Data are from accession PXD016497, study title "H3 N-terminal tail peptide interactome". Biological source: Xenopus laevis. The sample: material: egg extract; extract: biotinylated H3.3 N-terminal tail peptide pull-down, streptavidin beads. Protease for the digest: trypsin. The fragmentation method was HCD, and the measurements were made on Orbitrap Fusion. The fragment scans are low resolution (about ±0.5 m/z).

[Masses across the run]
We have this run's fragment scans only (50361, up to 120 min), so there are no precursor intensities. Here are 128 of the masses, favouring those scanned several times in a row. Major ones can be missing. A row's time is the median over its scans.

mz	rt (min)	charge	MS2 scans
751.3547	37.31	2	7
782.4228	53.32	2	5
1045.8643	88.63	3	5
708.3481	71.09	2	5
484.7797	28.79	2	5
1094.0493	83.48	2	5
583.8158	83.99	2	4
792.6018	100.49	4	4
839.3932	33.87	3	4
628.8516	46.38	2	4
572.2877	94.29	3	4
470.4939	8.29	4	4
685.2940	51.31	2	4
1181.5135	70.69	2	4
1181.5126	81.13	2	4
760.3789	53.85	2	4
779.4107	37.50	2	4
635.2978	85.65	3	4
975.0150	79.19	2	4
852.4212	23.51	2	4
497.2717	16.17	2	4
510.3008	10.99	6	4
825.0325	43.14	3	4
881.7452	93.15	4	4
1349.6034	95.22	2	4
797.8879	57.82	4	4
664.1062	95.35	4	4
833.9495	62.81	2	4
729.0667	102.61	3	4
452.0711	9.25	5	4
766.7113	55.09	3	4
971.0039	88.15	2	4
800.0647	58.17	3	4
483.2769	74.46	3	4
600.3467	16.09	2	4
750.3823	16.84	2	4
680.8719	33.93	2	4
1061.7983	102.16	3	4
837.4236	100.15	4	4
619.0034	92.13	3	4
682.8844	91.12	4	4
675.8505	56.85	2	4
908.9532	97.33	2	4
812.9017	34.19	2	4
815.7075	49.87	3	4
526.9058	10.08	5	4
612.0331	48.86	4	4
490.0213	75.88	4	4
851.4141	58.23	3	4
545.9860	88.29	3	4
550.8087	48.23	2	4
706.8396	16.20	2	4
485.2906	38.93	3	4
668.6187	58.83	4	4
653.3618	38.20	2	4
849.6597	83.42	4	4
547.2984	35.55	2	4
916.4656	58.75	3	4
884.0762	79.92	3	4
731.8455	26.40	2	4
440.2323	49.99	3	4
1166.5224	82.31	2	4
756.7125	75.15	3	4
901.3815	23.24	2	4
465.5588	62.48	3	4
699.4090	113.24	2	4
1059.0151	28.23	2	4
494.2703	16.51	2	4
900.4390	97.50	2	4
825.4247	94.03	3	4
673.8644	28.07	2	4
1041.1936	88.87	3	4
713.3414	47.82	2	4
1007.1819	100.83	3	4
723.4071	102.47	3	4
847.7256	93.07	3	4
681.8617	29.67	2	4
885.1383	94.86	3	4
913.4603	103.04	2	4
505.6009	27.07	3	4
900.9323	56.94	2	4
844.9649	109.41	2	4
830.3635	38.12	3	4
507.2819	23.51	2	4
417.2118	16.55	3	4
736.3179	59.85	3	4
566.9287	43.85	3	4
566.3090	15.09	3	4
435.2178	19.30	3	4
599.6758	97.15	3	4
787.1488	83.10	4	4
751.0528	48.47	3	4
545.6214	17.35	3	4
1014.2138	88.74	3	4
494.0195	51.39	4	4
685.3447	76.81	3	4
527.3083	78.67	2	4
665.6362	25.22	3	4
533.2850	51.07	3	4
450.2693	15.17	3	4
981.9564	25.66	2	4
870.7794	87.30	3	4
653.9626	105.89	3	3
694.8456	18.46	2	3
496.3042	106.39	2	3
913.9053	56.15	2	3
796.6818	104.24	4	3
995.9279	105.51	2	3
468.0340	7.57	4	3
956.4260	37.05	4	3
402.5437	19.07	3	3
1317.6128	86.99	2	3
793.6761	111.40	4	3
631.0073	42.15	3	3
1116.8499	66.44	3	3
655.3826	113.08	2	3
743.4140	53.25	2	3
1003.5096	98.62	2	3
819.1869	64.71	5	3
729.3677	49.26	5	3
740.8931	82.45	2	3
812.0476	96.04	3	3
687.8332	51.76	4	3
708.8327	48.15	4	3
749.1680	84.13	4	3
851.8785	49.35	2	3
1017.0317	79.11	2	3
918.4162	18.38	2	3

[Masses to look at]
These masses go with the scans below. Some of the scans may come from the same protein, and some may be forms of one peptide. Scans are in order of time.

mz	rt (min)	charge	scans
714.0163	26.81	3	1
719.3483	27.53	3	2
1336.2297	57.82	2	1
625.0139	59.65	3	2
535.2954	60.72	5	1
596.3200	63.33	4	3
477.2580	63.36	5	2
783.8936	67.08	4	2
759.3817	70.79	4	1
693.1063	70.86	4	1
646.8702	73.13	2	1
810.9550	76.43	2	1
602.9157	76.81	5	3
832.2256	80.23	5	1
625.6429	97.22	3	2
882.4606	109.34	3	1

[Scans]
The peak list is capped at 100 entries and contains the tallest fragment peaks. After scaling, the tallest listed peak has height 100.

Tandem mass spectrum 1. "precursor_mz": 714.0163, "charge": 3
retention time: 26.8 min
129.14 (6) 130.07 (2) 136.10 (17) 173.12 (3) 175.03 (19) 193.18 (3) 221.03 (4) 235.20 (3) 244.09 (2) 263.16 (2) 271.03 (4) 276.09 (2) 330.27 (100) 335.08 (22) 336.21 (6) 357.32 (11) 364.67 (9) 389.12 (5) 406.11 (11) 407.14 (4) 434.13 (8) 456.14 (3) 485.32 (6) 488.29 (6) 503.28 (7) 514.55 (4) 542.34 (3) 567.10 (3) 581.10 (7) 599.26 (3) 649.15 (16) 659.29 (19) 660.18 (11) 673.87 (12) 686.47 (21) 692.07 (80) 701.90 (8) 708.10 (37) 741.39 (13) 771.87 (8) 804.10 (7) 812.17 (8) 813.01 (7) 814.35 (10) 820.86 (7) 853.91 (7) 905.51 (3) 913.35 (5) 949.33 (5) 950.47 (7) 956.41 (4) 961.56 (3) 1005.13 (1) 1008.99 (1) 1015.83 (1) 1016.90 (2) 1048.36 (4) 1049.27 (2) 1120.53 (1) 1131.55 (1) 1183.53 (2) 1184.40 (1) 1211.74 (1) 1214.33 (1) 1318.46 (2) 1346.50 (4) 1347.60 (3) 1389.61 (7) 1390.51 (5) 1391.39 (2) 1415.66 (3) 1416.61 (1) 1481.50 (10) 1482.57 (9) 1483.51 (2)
Sequences that fit:
1. YGNVVHLYERDC(+31.99)SIQRR (0.85)
Protein: Pyruvate carboxylase (LOC108715122, A0A1L8GCZ4)
Matched peaks: Imm-Y 136.10, y1 175.03, b2 221.03, y5^2 330.27, b3 335.08, a4 406.11, b4 434.13, y5 659.29, y5 isotope 660.18, b11^2 673.87, parent-18^3 708.10, b12^2 741.39, y13^2 853.91, b15^2 905.51, b11 1346.50, b11 isotope 1347.60, b12 1481.50, b12 isotope 1482.57

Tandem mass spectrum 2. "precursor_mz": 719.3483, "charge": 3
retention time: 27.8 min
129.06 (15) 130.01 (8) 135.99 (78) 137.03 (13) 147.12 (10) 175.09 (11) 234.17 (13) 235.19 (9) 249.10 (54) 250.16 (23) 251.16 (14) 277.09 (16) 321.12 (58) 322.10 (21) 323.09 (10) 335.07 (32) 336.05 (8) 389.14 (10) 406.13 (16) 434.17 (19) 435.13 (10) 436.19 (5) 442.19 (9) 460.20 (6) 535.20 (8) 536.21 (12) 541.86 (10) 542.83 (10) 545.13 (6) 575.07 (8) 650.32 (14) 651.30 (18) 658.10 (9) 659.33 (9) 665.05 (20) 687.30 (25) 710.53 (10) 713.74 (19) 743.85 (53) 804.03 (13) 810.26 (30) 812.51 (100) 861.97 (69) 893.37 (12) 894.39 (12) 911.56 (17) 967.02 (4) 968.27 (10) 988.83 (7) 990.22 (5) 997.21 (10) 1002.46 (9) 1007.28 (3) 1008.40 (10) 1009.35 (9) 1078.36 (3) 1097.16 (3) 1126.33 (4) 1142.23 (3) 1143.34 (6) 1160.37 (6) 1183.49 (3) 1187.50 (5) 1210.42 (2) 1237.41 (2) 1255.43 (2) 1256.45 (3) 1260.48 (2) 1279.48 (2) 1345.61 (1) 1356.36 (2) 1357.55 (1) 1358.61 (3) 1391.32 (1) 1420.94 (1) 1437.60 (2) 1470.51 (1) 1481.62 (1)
Relative to scan 1, the neutral mass is about 16.00 Da heavier. Shared peaks include that scan's b3, b4 and y1. Moved by the same mass, divided by the ion's charge: that scan's y13^2 to 861.97.
Sequences that fit:
1. YGNVVHLYERDC(+47.98)SIQRR (0.85)
Protein: Pyruvate carboxylase (LOC108715122, A0A1L8GCZ4)
Matched peaks: Imm-Y 135.99, y1 175.09, b3 335.07, a4 or y6^2 406.13, b4 434.17, y3-17 442.19, y13^3 575.07, b11-18^2 or y16^3 665.05, y10^2 687.30, y11^2 743.85, y6 810.26, y12^2 812.51, y13^2 861.97, y14^2 911.56, y15^2 968.27, y16^2 997.21, y9 1210.42

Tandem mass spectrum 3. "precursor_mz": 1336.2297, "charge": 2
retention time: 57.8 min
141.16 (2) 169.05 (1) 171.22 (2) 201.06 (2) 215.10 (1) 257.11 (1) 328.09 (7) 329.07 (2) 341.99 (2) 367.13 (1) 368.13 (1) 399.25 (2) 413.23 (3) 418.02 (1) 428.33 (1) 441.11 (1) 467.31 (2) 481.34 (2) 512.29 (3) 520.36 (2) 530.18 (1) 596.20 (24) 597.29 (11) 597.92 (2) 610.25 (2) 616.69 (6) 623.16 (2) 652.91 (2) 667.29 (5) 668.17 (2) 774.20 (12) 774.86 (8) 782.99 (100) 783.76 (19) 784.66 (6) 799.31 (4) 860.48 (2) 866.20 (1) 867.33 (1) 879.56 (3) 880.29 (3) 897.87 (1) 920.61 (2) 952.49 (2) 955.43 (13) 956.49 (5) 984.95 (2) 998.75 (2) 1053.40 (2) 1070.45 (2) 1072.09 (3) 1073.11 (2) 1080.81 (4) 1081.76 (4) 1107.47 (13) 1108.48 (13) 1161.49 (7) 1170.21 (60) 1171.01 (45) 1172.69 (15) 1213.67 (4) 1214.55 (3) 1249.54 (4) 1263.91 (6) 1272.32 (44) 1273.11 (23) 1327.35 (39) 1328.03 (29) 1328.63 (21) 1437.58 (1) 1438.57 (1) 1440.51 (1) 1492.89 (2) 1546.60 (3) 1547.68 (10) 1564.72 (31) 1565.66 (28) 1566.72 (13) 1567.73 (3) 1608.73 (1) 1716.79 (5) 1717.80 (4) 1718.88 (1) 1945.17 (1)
Sequences that fit:
1. VVEIAPAAQLDPQLRDRLTHDSVK (0.90)
Protein: Pyruvate carboxylase (LOC108715122, A0A1L8GCZ4)
Matched peaks: b3 328.09, a4 413.23, b5 512.29, y13^2 782.99, y7 799.31, b9 879.56, y8 955.43, y8 isotope 956.49, y9 1070.45, y19^2 1080.81, b11 1107.47, b21^2 1170.21, y21^2 1172.69, b22^2 1213.67, parent-18^2 1327.35, parent-17^2 1328.03, y13-18 1546.60, y13-17 1547.68, y13 1564.72, y13 isotope 1565.66, b16 1716.79, b16 isotope 1717.80

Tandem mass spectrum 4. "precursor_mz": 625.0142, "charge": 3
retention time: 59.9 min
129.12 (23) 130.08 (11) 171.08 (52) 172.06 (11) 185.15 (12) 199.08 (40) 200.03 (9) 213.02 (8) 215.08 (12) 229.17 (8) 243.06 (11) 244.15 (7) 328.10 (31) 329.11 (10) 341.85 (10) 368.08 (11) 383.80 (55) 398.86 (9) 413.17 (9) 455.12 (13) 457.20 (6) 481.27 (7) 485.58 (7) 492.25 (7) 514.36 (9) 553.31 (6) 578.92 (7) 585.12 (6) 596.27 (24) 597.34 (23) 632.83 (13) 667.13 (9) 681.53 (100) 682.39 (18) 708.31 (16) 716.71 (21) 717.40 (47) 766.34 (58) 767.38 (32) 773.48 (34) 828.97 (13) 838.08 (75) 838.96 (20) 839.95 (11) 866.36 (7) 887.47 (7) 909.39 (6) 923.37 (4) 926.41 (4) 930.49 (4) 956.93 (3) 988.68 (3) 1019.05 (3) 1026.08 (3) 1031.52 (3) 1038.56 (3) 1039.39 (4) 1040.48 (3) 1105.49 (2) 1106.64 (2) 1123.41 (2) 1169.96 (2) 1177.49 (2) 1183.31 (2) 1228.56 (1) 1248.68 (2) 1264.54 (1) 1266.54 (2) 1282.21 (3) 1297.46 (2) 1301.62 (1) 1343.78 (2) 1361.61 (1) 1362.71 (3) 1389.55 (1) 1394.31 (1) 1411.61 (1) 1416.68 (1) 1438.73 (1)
Against scan 3, the neutral mass is about 798.42 Da lighter. Recurring here: that scan's b3. Moved by the same mass, divided by the ion's charge: that scan's y13 to 766.34 (y6 here), y13^2 to 383.80 (y6^2 here), y19^2 to 681.53 (y12^2 here), y21^2 to 773.48 (y14^2 here).
Sequences that fit:
1. VVEIAPAAQLDPQLRD(-18.01)R (0.80)
Protein: Pyruvate carboxylase (LOC108715122, A0A1L8GCZ4), if the peptide is right
Matched peaks: a2 171.08, b2 199.08, y3^2 215.08, b3 328.10, y6^2 383.80, y10^3 398.86, a4 413.17, y11^2 632.83, b13^2 667.13, y12^2 681.53, y13-17^2 or y13-18^2 708.31, y13^2 716.71, y6 766.34, y6 isotope 767.38, y14^2 773.48, y15-18^2 828.97, y15^2 838.08, y16^2 887.47, y9-17 1105.49, y11 1264.54, y12 1361.61

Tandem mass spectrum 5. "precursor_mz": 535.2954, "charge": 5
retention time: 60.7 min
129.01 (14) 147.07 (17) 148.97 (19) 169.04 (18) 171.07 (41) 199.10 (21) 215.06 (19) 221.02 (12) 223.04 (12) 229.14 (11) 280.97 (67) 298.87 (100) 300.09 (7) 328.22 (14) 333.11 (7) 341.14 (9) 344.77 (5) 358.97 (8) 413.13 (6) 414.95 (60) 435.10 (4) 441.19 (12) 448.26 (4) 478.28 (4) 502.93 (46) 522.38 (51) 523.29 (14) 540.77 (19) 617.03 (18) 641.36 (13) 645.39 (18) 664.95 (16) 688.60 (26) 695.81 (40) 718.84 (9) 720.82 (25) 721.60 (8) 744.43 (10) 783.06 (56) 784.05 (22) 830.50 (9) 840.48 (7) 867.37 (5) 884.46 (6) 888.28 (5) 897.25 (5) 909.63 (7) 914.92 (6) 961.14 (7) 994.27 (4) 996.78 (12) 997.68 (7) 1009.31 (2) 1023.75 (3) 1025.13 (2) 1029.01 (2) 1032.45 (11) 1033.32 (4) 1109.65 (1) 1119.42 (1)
Sequences that fit:
1. VVEIAPAAQLDPQLRDRLTHDSVK as its M+1 isotope (0.80)
2. VVEIAPAAQ(+0.98)LDPQLRDRLTHDSVK (0.05)
The 1 Da shift has two readings: isotope or deamidation.
Protein: Pyruvate carboxylase (LOC108715122, A0A1L8GCZ4)
Matched peaks (first sequence): y1-18 129.01, y1 147.07, a2 171.07, b2 199.10, y2-17 229.14, b3 328.22, y3 333.11, b4 441.19, y4 448.26, y8^2 478.28, y13^3 522.38, y16^3 641.36, y17^3 664.95, y18^3 688.60, y19^3 720.82, y20^3 744.43, y13^2 783.06, y14^2 840.48, y15^2 897.25, y16^2 961.14, y17^2 996.78, y18^2 1032.45

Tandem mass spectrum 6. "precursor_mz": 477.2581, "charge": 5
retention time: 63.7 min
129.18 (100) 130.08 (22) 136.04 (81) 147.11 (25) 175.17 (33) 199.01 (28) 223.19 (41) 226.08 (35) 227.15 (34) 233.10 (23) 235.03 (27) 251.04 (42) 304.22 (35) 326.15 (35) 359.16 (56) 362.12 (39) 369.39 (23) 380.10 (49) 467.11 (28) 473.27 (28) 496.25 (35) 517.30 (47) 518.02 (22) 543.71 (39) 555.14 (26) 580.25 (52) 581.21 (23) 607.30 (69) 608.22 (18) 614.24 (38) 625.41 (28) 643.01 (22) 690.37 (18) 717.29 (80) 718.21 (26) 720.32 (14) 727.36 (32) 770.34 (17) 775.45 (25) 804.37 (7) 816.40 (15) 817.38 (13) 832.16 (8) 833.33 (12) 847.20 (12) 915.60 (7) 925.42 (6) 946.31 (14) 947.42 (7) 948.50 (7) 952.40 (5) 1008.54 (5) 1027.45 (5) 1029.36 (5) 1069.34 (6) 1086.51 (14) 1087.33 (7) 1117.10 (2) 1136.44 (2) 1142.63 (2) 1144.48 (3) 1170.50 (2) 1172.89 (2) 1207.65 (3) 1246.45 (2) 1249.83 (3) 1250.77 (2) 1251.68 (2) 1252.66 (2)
Sequences that fit:
1. HIEVQILGDKYGNVVHLYER (0.99)
Protein: Pyruvate carboxylase (LOC108715122, A0A1L8GCZ4)
Matched peaks: Imm-Y 136.04, y1 175.17, a2 223.19, b2-18 233.10, b2 251.04, y2 or b5^2 304.22, y5^2 359.16, b3-18 362.12, b3 380.10, y3 467.11, y13^3 517.30, y9^2 543.71, y14^3 555.14, y4 580.25, y4 isotope 581.21, b5 607.30, b5 isotope 608.22, y10^2 625.41, y5 717.29, y5 isotope 718.21, b6 720.32, y6 816.40, y14^2 832.16, b7 or b15^2 833.33, y7 915.60, y16^2 952.40, y8 1029.36, y9 1086.51, y9 isotope 1087.33

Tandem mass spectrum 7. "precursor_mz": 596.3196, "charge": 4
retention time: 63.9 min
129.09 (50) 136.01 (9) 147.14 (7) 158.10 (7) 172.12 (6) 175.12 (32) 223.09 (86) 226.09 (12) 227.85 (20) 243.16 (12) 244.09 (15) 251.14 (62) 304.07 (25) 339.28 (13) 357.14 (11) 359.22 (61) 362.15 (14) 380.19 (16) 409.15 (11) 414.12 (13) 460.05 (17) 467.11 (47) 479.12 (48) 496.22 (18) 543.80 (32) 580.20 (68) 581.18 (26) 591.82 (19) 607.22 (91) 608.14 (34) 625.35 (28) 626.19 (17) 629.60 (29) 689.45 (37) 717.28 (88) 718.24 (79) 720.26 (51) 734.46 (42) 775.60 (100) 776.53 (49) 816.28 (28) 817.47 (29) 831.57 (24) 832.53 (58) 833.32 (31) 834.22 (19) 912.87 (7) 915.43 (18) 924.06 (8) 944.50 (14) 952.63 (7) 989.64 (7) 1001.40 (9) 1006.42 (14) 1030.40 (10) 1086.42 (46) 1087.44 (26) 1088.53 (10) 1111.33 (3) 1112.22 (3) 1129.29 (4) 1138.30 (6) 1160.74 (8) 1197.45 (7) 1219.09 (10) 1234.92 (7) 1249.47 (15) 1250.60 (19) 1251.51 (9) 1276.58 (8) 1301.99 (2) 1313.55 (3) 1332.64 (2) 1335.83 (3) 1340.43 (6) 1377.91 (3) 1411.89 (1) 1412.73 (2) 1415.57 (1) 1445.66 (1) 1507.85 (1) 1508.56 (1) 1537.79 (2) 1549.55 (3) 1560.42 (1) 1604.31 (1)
The same neutral mass as scan 6, at another charge and at about the same time. Recurring here: that scan's y5, y5^2, y6, y7, y9, y9^2, y10^2 and y16^2.
Sequences that fit:
1. HIEVQILGDKYGNVVHLYER (0.99)
Protein: Pyruvate carboxylase (LOC108715122, A0A1L8GCZ4)
Matched peaks: Imm-Y 136.01, y1-17 158.10, y1 175.12, a2 223.09, b2 251.14, y2 304.07, y5^2 359.22, b3-18 362.15, b3 380.19, y11^3 460.05, y3 467.11, b4 479.12, y9^2 543.80, y4 580.20, y4 isotope 581.18, parent-18^4 591.82, b5 607.22, b5 isotope 608.14, y10^2 625.35, y11^2 689.45, y5 717.28, b6 720.26, b13^2 734.46, y13^2 775.60, y6 816.28, y7 915.43, y16^2 952.63, y9 1086.42, y9 isotope 1087.44, y10 1249.47

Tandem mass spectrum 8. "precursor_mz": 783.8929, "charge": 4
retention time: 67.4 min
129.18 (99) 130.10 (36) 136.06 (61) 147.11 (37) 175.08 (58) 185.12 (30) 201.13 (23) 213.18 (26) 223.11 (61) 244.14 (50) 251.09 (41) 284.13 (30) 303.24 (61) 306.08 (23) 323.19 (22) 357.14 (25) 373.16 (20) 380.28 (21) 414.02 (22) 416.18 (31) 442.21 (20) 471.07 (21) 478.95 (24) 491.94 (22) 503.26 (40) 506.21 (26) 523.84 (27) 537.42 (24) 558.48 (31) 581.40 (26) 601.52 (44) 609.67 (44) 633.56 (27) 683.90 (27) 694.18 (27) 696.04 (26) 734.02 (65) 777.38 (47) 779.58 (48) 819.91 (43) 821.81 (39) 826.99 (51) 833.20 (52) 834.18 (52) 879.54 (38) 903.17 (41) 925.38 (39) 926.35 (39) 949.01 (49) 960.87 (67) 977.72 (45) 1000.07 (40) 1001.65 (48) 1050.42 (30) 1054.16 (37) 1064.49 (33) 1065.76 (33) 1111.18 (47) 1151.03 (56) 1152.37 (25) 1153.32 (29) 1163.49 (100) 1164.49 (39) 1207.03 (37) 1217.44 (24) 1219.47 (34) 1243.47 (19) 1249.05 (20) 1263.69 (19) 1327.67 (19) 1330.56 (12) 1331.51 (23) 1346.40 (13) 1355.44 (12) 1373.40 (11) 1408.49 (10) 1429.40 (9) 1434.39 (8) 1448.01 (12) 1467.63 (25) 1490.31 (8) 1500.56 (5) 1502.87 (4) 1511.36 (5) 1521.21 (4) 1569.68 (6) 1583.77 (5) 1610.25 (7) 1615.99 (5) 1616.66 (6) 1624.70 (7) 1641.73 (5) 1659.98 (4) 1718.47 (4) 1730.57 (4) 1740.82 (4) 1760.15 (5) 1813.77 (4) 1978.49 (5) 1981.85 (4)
Against scan 6, this peptide measures about 750.29 Da heavier. Shared peaks include scan 6's b2, b3 and y1. Moved by the same mass, divided by the ion's charge: scan 6's y3 to 1217.44 (y9 here), y4 to 1330.56 (y10 here), y14^2 to 1207.03 (y20^2 here), y16^2 to 1327.67 (y22^2 here).
Sequences that fit:
1. HIEVQILGDKYGNVVHLYERDC(+47.98)SIQR (0.85)
Protein: Pyruvate carboxylase (LOC108715122, A0A1L8GCZ4)
Matched peaks: Imm-Y 136.06, y1 175.08, a2 223.11, b2 251.09, y2 303.24, b3 380.28, y3 416.18, y4 503.26, parent-18^4 779.58, y7 925.38, y8 1054.16, y17^2 1064.49, y19^2 1151.03, y20^2 1207.03, y9 1217.44, y21^2 1263.69, y22^2 1327.67, y10 1330.56, y11 or b13 1467.63, y16-18 1981.85

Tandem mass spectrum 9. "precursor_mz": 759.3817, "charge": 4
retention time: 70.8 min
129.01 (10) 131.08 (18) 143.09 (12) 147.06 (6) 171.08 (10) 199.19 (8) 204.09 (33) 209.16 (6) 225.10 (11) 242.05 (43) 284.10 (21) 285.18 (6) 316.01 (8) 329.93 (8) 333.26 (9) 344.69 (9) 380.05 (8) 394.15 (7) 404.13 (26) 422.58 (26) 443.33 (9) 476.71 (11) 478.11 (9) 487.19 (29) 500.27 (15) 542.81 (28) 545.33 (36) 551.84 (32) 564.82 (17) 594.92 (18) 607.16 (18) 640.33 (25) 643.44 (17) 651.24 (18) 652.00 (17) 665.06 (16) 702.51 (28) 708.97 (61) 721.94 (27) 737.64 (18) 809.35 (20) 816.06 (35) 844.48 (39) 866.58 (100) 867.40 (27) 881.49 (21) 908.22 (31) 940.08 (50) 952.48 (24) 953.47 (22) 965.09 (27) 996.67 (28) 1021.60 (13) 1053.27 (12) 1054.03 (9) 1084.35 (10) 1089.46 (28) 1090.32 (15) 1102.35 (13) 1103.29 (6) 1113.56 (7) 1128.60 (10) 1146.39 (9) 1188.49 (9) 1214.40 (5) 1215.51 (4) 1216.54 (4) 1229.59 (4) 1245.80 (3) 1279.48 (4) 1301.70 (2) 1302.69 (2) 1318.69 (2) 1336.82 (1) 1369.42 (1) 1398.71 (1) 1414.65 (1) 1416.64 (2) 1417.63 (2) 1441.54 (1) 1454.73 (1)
Sequences that fit:
1. LQVEHTVTEEITDVDLVHAQIHVAEGK with an aluminium ion in place of three protons (+23.958 Da); the site is not settled (0.90)
Protein: Pyruvate carboxylase (LOC108715122, A0A1L8GCZ4)
Matched peaks: y1-18 129.01, y1 147.06, b3^2 171.08, y2 204.09, b2-17 225.10, b2 242.05, y3-17 316.01, y3 333.26, y4 404.13, y9^2 476.71, y10^2 545.33, y11^2 594.92, b5 607.16, y6 640.33, y12^2 651.24, y13^2 708.97, y15^2 816.06, y16^2 866.58, y8 881.49, y9 952.48, y10 1089.46, y10 isotope 1090.32, y11 1188.49, y22^2 1214.40, y12 1301.70, y12 isotope 1302.69, y13 1416.64

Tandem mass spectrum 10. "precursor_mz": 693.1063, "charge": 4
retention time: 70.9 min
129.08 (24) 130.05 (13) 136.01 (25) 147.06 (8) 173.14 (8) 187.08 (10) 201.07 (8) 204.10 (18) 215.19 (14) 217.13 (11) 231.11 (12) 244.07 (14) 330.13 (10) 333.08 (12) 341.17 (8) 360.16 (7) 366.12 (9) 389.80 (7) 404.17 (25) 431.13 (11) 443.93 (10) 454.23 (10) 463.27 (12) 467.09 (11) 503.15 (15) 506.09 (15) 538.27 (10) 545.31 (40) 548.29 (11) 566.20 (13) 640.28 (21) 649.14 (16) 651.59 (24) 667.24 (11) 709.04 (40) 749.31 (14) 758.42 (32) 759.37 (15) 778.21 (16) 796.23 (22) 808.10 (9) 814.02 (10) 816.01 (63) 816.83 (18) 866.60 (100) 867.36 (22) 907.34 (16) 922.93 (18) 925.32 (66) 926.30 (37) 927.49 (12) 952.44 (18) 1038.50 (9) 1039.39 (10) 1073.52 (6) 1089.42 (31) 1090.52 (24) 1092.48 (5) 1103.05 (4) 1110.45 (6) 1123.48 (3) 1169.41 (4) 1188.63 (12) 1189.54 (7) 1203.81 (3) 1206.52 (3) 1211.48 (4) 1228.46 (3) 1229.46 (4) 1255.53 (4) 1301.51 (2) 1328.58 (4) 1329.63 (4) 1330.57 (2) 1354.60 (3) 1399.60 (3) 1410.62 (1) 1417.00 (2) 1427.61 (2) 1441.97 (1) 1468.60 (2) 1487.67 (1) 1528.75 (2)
Compared with scan 9, this peptide measures about 265.10 Da lighter. Recurring here: scan 9's y10, y10^2, y11, y12, y12^2, y13^2, y15^2 and y16^2.
Sequences that fit:
1. VEHTVTEEITDVDLVHAQIHVAEGK (0.99)
Protein: Pyruvate carboxylase (LOC108715122, A0A1L8GCZ4)
Matched peaks: y1-18 129.08, y1 147.06, y2-17 187.08, a2 201.07, y2 204.10, y3 333.08, b3 366.12, y4 404.17, b8^2 463.27, b4 467.09, y5 503.15, y14^3 506.09, y10^2 545.31, b5-18 548.29, b5 566.20, y6 640.28, y12^2 651.59, b6 667.24, y13^2 709.04, y14-18^2 749.31, y14^2 758.42, b7-18 778.21, b7 796.23, y15^2 816.01, y16^2 866.60, b8-18 907.34, y17^2 922.93, b8 925.32, b8 isotope 926.30, y9 952.44, b9 1038.50, y10 1089.42, y10 isotope 1090.52, y20^2 1103.05, y11 1188.63, y11 isotope 1189.54, y12 1301.51, y13-17 1399.60, b13 1468.60

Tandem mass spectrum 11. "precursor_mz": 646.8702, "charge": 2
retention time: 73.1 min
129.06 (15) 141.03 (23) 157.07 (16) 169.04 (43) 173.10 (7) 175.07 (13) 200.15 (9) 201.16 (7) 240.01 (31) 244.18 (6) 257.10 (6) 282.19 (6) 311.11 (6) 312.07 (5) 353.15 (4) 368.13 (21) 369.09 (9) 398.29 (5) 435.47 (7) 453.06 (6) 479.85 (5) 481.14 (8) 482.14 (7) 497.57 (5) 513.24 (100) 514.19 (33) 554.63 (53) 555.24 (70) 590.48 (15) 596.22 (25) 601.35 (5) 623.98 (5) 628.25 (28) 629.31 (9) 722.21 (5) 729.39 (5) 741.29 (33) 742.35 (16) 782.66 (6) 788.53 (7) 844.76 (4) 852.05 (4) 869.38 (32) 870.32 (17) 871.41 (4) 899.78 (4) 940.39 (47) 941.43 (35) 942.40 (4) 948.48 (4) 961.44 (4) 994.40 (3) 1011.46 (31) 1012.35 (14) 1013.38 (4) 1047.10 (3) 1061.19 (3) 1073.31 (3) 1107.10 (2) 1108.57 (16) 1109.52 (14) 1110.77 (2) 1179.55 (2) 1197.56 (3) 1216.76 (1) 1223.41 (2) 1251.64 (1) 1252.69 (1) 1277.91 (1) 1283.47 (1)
Sequences that fit:
1. IAPAAQLDPQLR (0.99)
Protein: Pyruvate carboxylase (LOC108715122, A0A1L8GCZ4)
Matched peaks: a2 or y1-18 157.07, y1 175.07, b3 282.19, b4 353.15, y4 513.24, y4 isotope 514.19, y10^2 555.24, y11^2 590.48, y5 628.25, y5 isotope 629.31, y6 741.29, y6 isotope 742.35, y7 869.38, y7 isotope 870.32, y8 940.39, y8 isotope 941.43, y9-17 994.40, y9 1011.46, y9 isotope 1012.35, y10 1108.57, y10 isotope 1109.52, y11 1179.55

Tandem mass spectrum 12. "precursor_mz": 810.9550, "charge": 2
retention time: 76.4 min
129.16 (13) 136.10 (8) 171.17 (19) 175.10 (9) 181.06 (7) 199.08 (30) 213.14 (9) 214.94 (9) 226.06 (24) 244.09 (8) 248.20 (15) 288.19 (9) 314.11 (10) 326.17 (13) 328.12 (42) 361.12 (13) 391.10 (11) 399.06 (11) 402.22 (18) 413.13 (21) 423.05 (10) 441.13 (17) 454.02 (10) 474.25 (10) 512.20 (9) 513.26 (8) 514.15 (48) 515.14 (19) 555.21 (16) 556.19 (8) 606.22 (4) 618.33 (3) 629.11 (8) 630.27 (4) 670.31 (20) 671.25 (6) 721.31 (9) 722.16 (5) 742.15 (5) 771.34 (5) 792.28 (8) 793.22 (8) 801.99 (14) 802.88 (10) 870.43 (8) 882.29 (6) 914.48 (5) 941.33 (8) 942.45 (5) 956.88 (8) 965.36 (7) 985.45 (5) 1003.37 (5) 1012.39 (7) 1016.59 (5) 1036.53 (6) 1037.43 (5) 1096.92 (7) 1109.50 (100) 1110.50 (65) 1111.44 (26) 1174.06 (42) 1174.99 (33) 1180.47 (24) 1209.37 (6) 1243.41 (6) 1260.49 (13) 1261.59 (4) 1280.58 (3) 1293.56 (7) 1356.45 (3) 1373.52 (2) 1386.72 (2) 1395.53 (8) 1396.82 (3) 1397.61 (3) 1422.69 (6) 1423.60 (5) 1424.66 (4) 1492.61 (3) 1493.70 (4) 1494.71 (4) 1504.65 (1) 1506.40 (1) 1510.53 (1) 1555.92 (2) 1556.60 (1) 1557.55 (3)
Compared with scan 3, this peptide measures about 1050.55 Da lighter. Recurring here: that scan's b3 and b5. Moved by the same mass, divided by the ion's charge: scan 3's y13 to 514.15 (y4 here), y19^2 to 555.21 (y10^2 here).
Sequences that fit:
1. VVEIAPAAQLDPQ(+0.98)LR (0.95)
Protein: Pyruvate carboxylase (LOC108715122, A0A1L8GCZ4)
Matched peaks: a2 171.17, y1 175.10, b2-18 181.06, b2 199.08, y2 288.19, b3 328.12, y3-18 399.06, a4 413.13, b4-18 423.05, b4 441.13, b5 512.20, y4 514.15, y4 isotope 515.14, y10^2 555.21, y5 629.11, y5 isotope 630.27, parent-18^2 801.99, y7 870.43, y8 941.33, y8 isotope 942.45, y9 1012.39, y10 1109.50, y10 isotope 1110.50, y11 1180.47, y12 1293.56, y13 1422.69, y13 isotope 1423.60, y14-17 1504.65

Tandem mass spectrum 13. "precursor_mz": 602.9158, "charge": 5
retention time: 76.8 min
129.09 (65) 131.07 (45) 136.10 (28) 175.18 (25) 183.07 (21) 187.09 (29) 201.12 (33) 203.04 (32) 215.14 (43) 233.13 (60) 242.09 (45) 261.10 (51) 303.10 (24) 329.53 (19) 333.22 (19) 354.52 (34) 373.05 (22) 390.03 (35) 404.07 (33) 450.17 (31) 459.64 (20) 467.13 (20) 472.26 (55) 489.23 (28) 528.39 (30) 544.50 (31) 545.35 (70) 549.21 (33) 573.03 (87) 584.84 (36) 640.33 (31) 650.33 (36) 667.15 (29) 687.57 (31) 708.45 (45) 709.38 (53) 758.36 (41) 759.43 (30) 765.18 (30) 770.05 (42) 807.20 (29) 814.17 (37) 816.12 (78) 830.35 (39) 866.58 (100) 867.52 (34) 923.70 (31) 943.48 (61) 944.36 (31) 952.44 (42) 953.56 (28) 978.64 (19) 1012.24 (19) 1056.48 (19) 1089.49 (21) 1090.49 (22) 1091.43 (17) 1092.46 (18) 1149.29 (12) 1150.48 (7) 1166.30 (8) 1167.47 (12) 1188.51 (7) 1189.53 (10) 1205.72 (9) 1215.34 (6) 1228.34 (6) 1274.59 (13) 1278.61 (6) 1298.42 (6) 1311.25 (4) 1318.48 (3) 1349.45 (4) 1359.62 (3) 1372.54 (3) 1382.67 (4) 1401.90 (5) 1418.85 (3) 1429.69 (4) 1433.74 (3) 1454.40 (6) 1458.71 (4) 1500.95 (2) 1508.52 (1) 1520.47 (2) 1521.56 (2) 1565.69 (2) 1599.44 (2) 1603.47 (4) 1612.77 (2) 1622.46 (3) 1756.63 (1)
Compared with scan 9, the neutral mass is about 23.96 Da lighter. Shared peaks include that scan's y6, y9, y10, y10^2, y11, y13^2, y15^2 and y16^2.
Sequences that fit:
1. LQVEHTVTEEITDVDLVHAQIHVAEGK (0.99)
Protein: Pyruvate carboxylase (LOC108715122, A0A1L8GCZ4)
Matched peaks: y1-18 129.09, y2-17 187.09, b2 242.09, y3 333.22, b6^2 354.52, y4 404.07, y13-18^3 467.13, y15^3 544.50, y10^2 545.35, y6 640.33, b6 708.45, y13^2 709.38, y14^2 758.36, b7 or y15-18^2 807.20, y15^2 816.12, y16^2 866.58, y9 952.44, y9 isotope 953.56, y18-18^2 978.64, b19-18^2 1056.48, y10 1089.49, b10 1166.30, y11 1188.51

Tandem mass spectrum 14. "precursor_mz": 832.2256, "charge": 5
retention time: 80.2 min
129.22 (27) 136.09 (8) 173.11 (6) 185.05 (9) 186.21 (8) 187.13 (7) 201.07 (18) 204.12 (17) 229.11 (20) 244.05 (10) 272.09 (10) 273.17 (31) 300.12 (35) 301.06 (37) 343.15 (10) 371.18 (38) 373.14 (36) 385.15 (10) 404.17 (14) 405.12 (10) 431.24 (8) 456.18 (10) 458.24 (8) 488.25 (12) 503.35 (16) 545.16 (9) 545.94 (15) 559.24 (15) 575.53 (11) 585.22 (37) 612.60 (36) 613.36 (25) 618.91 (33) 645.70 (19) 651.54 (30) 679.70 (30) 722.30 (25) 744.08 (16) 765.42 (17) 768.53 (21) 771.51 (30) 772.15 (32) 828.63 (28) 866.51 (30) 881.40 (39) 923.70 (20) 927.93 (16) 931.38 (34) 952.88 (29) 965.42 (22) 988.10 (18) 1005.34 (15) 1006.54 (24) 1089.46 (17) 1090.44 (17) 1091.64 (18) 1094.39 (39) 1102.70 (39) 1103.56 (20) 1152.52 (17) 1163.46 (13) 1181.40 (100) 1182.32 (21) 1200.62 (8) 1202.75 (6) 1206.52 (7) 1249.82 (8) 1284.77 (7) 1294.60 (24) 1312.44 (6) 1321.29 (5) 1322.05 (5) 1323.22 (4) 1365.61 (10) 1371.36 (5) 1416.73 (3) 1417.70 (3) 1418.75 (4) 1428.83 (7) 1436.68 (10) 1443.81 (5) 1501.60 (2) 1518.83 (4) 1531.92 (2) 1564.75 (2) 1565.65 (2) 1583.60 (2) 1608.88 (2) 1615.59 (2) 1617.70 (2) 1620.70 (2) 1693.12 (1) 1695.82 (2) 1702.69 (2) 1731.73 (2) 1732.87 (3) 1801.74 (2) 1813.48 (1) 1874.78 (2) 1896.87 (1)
Sequences that fit:
1. HYFIEVN(+0.98)SRLQVEHTVTEEITDVDLVHAQIHVAEGK (0.25)
2. HYFIEVNSRLQ(+0.98)VEHTVTEEITDVDLVHAQIHVAEGK (0.25)
Too few site-determining ions to place the modification firmly.
Protein: Pyruvate carboxylase (LOC108715122, A0A1L8GCZ4), if the peptide is right
Matched peaks (first sequence): Imm-Y 136.09, y2 204.12, a2 273.17, b2 301.06, y4 404.17, y5 503.35, y10^2 545.16, y12^2 651.54, y21^3 768.53, b19^3 772.15, parent-18^5 828.63, y16^2 866.51, y8 881.40, b15^2 927.93, b24^3 952.88, y10 1089.46, y20^2 1102.70, y21^2 1152.52, y22^2 1202.75, y12-17 1284.77, b23^2 1371.36, y13 1416.73, y13 isotope 1417.70, b24^2 1428.83, y16 1731.73, y16 isotope 1732.87

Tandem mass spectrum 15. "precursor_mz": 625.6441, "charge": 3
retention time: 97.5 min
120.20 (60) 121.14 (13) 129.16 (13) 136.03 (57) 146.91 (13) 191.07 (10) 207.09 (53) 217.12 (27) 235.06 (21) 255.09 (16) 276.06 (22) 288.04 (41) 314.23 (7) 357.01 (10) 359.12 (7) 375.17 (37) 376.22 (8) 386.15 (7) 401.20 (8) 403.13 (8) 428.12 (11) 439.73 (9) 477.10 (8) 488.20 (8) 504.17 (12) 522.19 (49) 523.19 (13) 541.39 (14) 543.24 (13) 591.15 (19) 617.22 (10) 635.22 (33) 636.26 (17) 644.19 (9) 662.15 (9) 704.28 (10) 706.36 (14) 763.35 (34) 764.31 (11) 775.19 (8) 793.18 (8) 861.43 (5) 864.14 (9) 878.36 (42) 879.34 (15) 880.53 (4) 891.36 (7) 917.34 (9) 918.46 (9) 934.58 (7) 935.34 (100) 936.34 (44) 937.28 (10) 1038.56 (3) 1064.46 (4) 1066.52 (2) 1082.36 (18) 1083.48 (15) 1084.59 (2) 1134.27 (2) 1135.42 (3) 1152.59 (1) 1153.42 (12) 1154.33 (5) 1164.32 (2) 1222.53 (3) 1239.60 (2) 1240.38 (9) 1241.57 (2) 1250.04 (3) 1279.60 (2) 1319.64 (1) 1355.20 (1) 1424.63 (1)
Sequences that fit: no peptide assigned

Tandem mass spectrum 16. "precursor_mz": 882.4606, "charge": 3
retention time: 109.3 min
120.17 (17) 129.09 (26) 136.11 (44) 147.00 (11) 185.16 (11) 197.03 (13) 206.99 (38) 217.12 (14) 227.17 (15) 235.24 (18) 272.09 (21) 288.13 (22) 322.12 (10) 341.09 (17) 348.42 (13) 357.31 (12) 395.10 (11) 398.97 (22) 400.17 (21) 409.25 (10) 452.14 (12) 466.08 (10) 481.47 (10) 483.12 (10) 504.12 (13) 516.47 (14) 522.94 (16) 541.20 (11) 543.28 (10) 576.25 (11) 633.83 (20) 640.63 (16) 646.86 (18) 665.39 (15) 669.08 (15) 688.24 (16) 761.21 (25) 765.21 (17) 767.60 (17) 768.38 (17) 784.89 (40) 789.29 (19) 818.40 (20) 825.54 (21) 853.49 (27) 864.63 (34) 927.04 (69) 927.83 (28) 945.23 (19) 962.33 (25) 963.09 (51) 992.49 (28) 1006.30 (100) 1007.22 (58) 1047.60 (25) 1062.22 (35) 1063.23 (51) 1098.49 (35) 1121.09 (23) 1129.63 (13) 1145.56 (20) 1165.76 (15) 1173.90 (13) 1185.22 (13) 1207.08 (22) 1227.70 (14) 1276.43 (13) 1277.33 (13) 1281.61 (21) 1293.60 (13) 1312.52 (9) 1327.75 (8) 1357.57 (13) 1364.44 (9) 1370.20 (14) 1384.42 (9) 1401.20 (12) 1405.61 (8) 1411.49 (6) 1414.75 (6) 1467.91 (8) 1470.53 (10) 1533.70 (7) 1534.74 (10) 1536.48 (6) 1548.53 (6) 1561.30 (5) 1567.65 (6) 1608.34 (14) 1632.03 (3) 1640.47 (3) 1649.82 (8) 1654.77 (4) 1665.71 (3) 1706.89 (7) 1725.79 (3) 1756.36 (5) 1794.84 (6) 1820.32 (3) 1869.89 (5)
Sequences that fit:
1. AYSEALSAFGN(+0.98)GALFVEKFIEKPR (0.90)
Protein: Pyruvate carboxylase (LOC108715122, A0A1L8GCZ4)
Matched peaks: Imm-F 120.17, Imm-Y 136.11, a2 206.99, b2-18 217.12, b2 235.24, y2 272.09, b3 322.12, b5-18 504.12, b12-18^2 576.25, y10^2 646.86, y13^2 767.60, y6 789.29, y15^2 853.49, b17^2 864.63, y16^2 927.04, y17^2 962.33, y18^2 1006.30, y19^2 1062.22, y20^2 1098.49, y9 1145.56, y11 1405.61, y13 1533.70

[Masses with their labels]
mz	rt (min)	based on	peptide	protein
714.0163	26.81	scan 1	YGNVVHLYERDC(+31.99)SIQRR	Pyruvate carboxylase (A0A1L8GCZ4)
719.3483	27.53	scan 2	YGNVVHLYERDC(+47.98)SIQRR	Pyruvate carboxylase (A0A1L8GCZ4)
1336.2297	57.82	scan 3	VVEIAPAAQLDPQLRDRLTHDSVK	Pyruvate carboxylase (A0A1L8GCZ4)
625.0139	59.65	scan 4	VVEIAPAAQLDPQLRD(-18.01)R (uncertain)	Pyruvate carboxylase (A0A1L8GCZ4), if the peptide is right
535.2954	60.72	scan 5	VVEIAPAAQLDPQLRDRLTHDSVK as its M+1 isotope (uncertain)	Pyruvate carboxylase (A0A1L8GCZ4)
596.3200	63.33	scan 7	HIEVQILGDKYGNVVHLYER	Pyruvate carboxylase (A0A1L8GCZ4)
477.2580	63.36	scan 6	HIEVQILGDKYGNVVHLYER	Pyruvate carboxylase (A0A1L8GCZ4)
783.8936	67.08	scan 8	HIEVQILGDKYGNVVHLYERDC(+47.98)SIQR	Pyruvate carboxylase (A0A1L8GCZ4)
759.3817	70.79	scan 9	LQVEHTVTEEITDVDLVHAQIHVAEGK + an aluminium ion in place of three protons (+23.958 Da) (site open)	Pyruvate carboxylase (A0A1L8GCZ4)
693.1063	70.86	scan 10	VEHTVTEEITDVDLVHAQIHVAEGK	Pyruvate carboxylase (A0A1L8GCZ4)
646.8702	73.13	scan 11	IAPAAQLDPQLR	Pyruvate carboxylase (A0A1L8GCZ4)
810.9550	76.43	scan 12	VVEIAPAAQLDPQ(+0.98)LR	Pyruvate carboxylase (A0A1L8GCZ4)
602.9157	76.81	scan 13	LQVEHTVTEEITDVDLVHAQIHVAEGK	Pyruvate carboxylase (A0A1L8GCZ4)
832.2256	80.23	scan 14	HYFIEVN(+0.98)SRLQVEHTVTEEITDVDLVHAQIHVAEGK (only a guess)	Pyruvate carboxylase (A0A1L8GCZ4), if the peptide is right
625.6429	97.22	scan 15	unlabelled	-
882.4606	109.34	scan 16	AYSEALSAFGN(+0.98)GALFVEKFIEKPR	Pyruvate carboxylase (A0A1L8GCZ4)

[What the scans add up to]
- Scans 1, 2, 3, 5, 6, 7, 8, 9, 10, 11, 12, 13 and 16: 9 peptides of Pyruvate carboxylase (LOC108715122, A0A1L8GCZ4). These scans cover residues 220-270, 274-297 and 329-355 of its 1177 residues. Scans 4 and 14 may belong here too.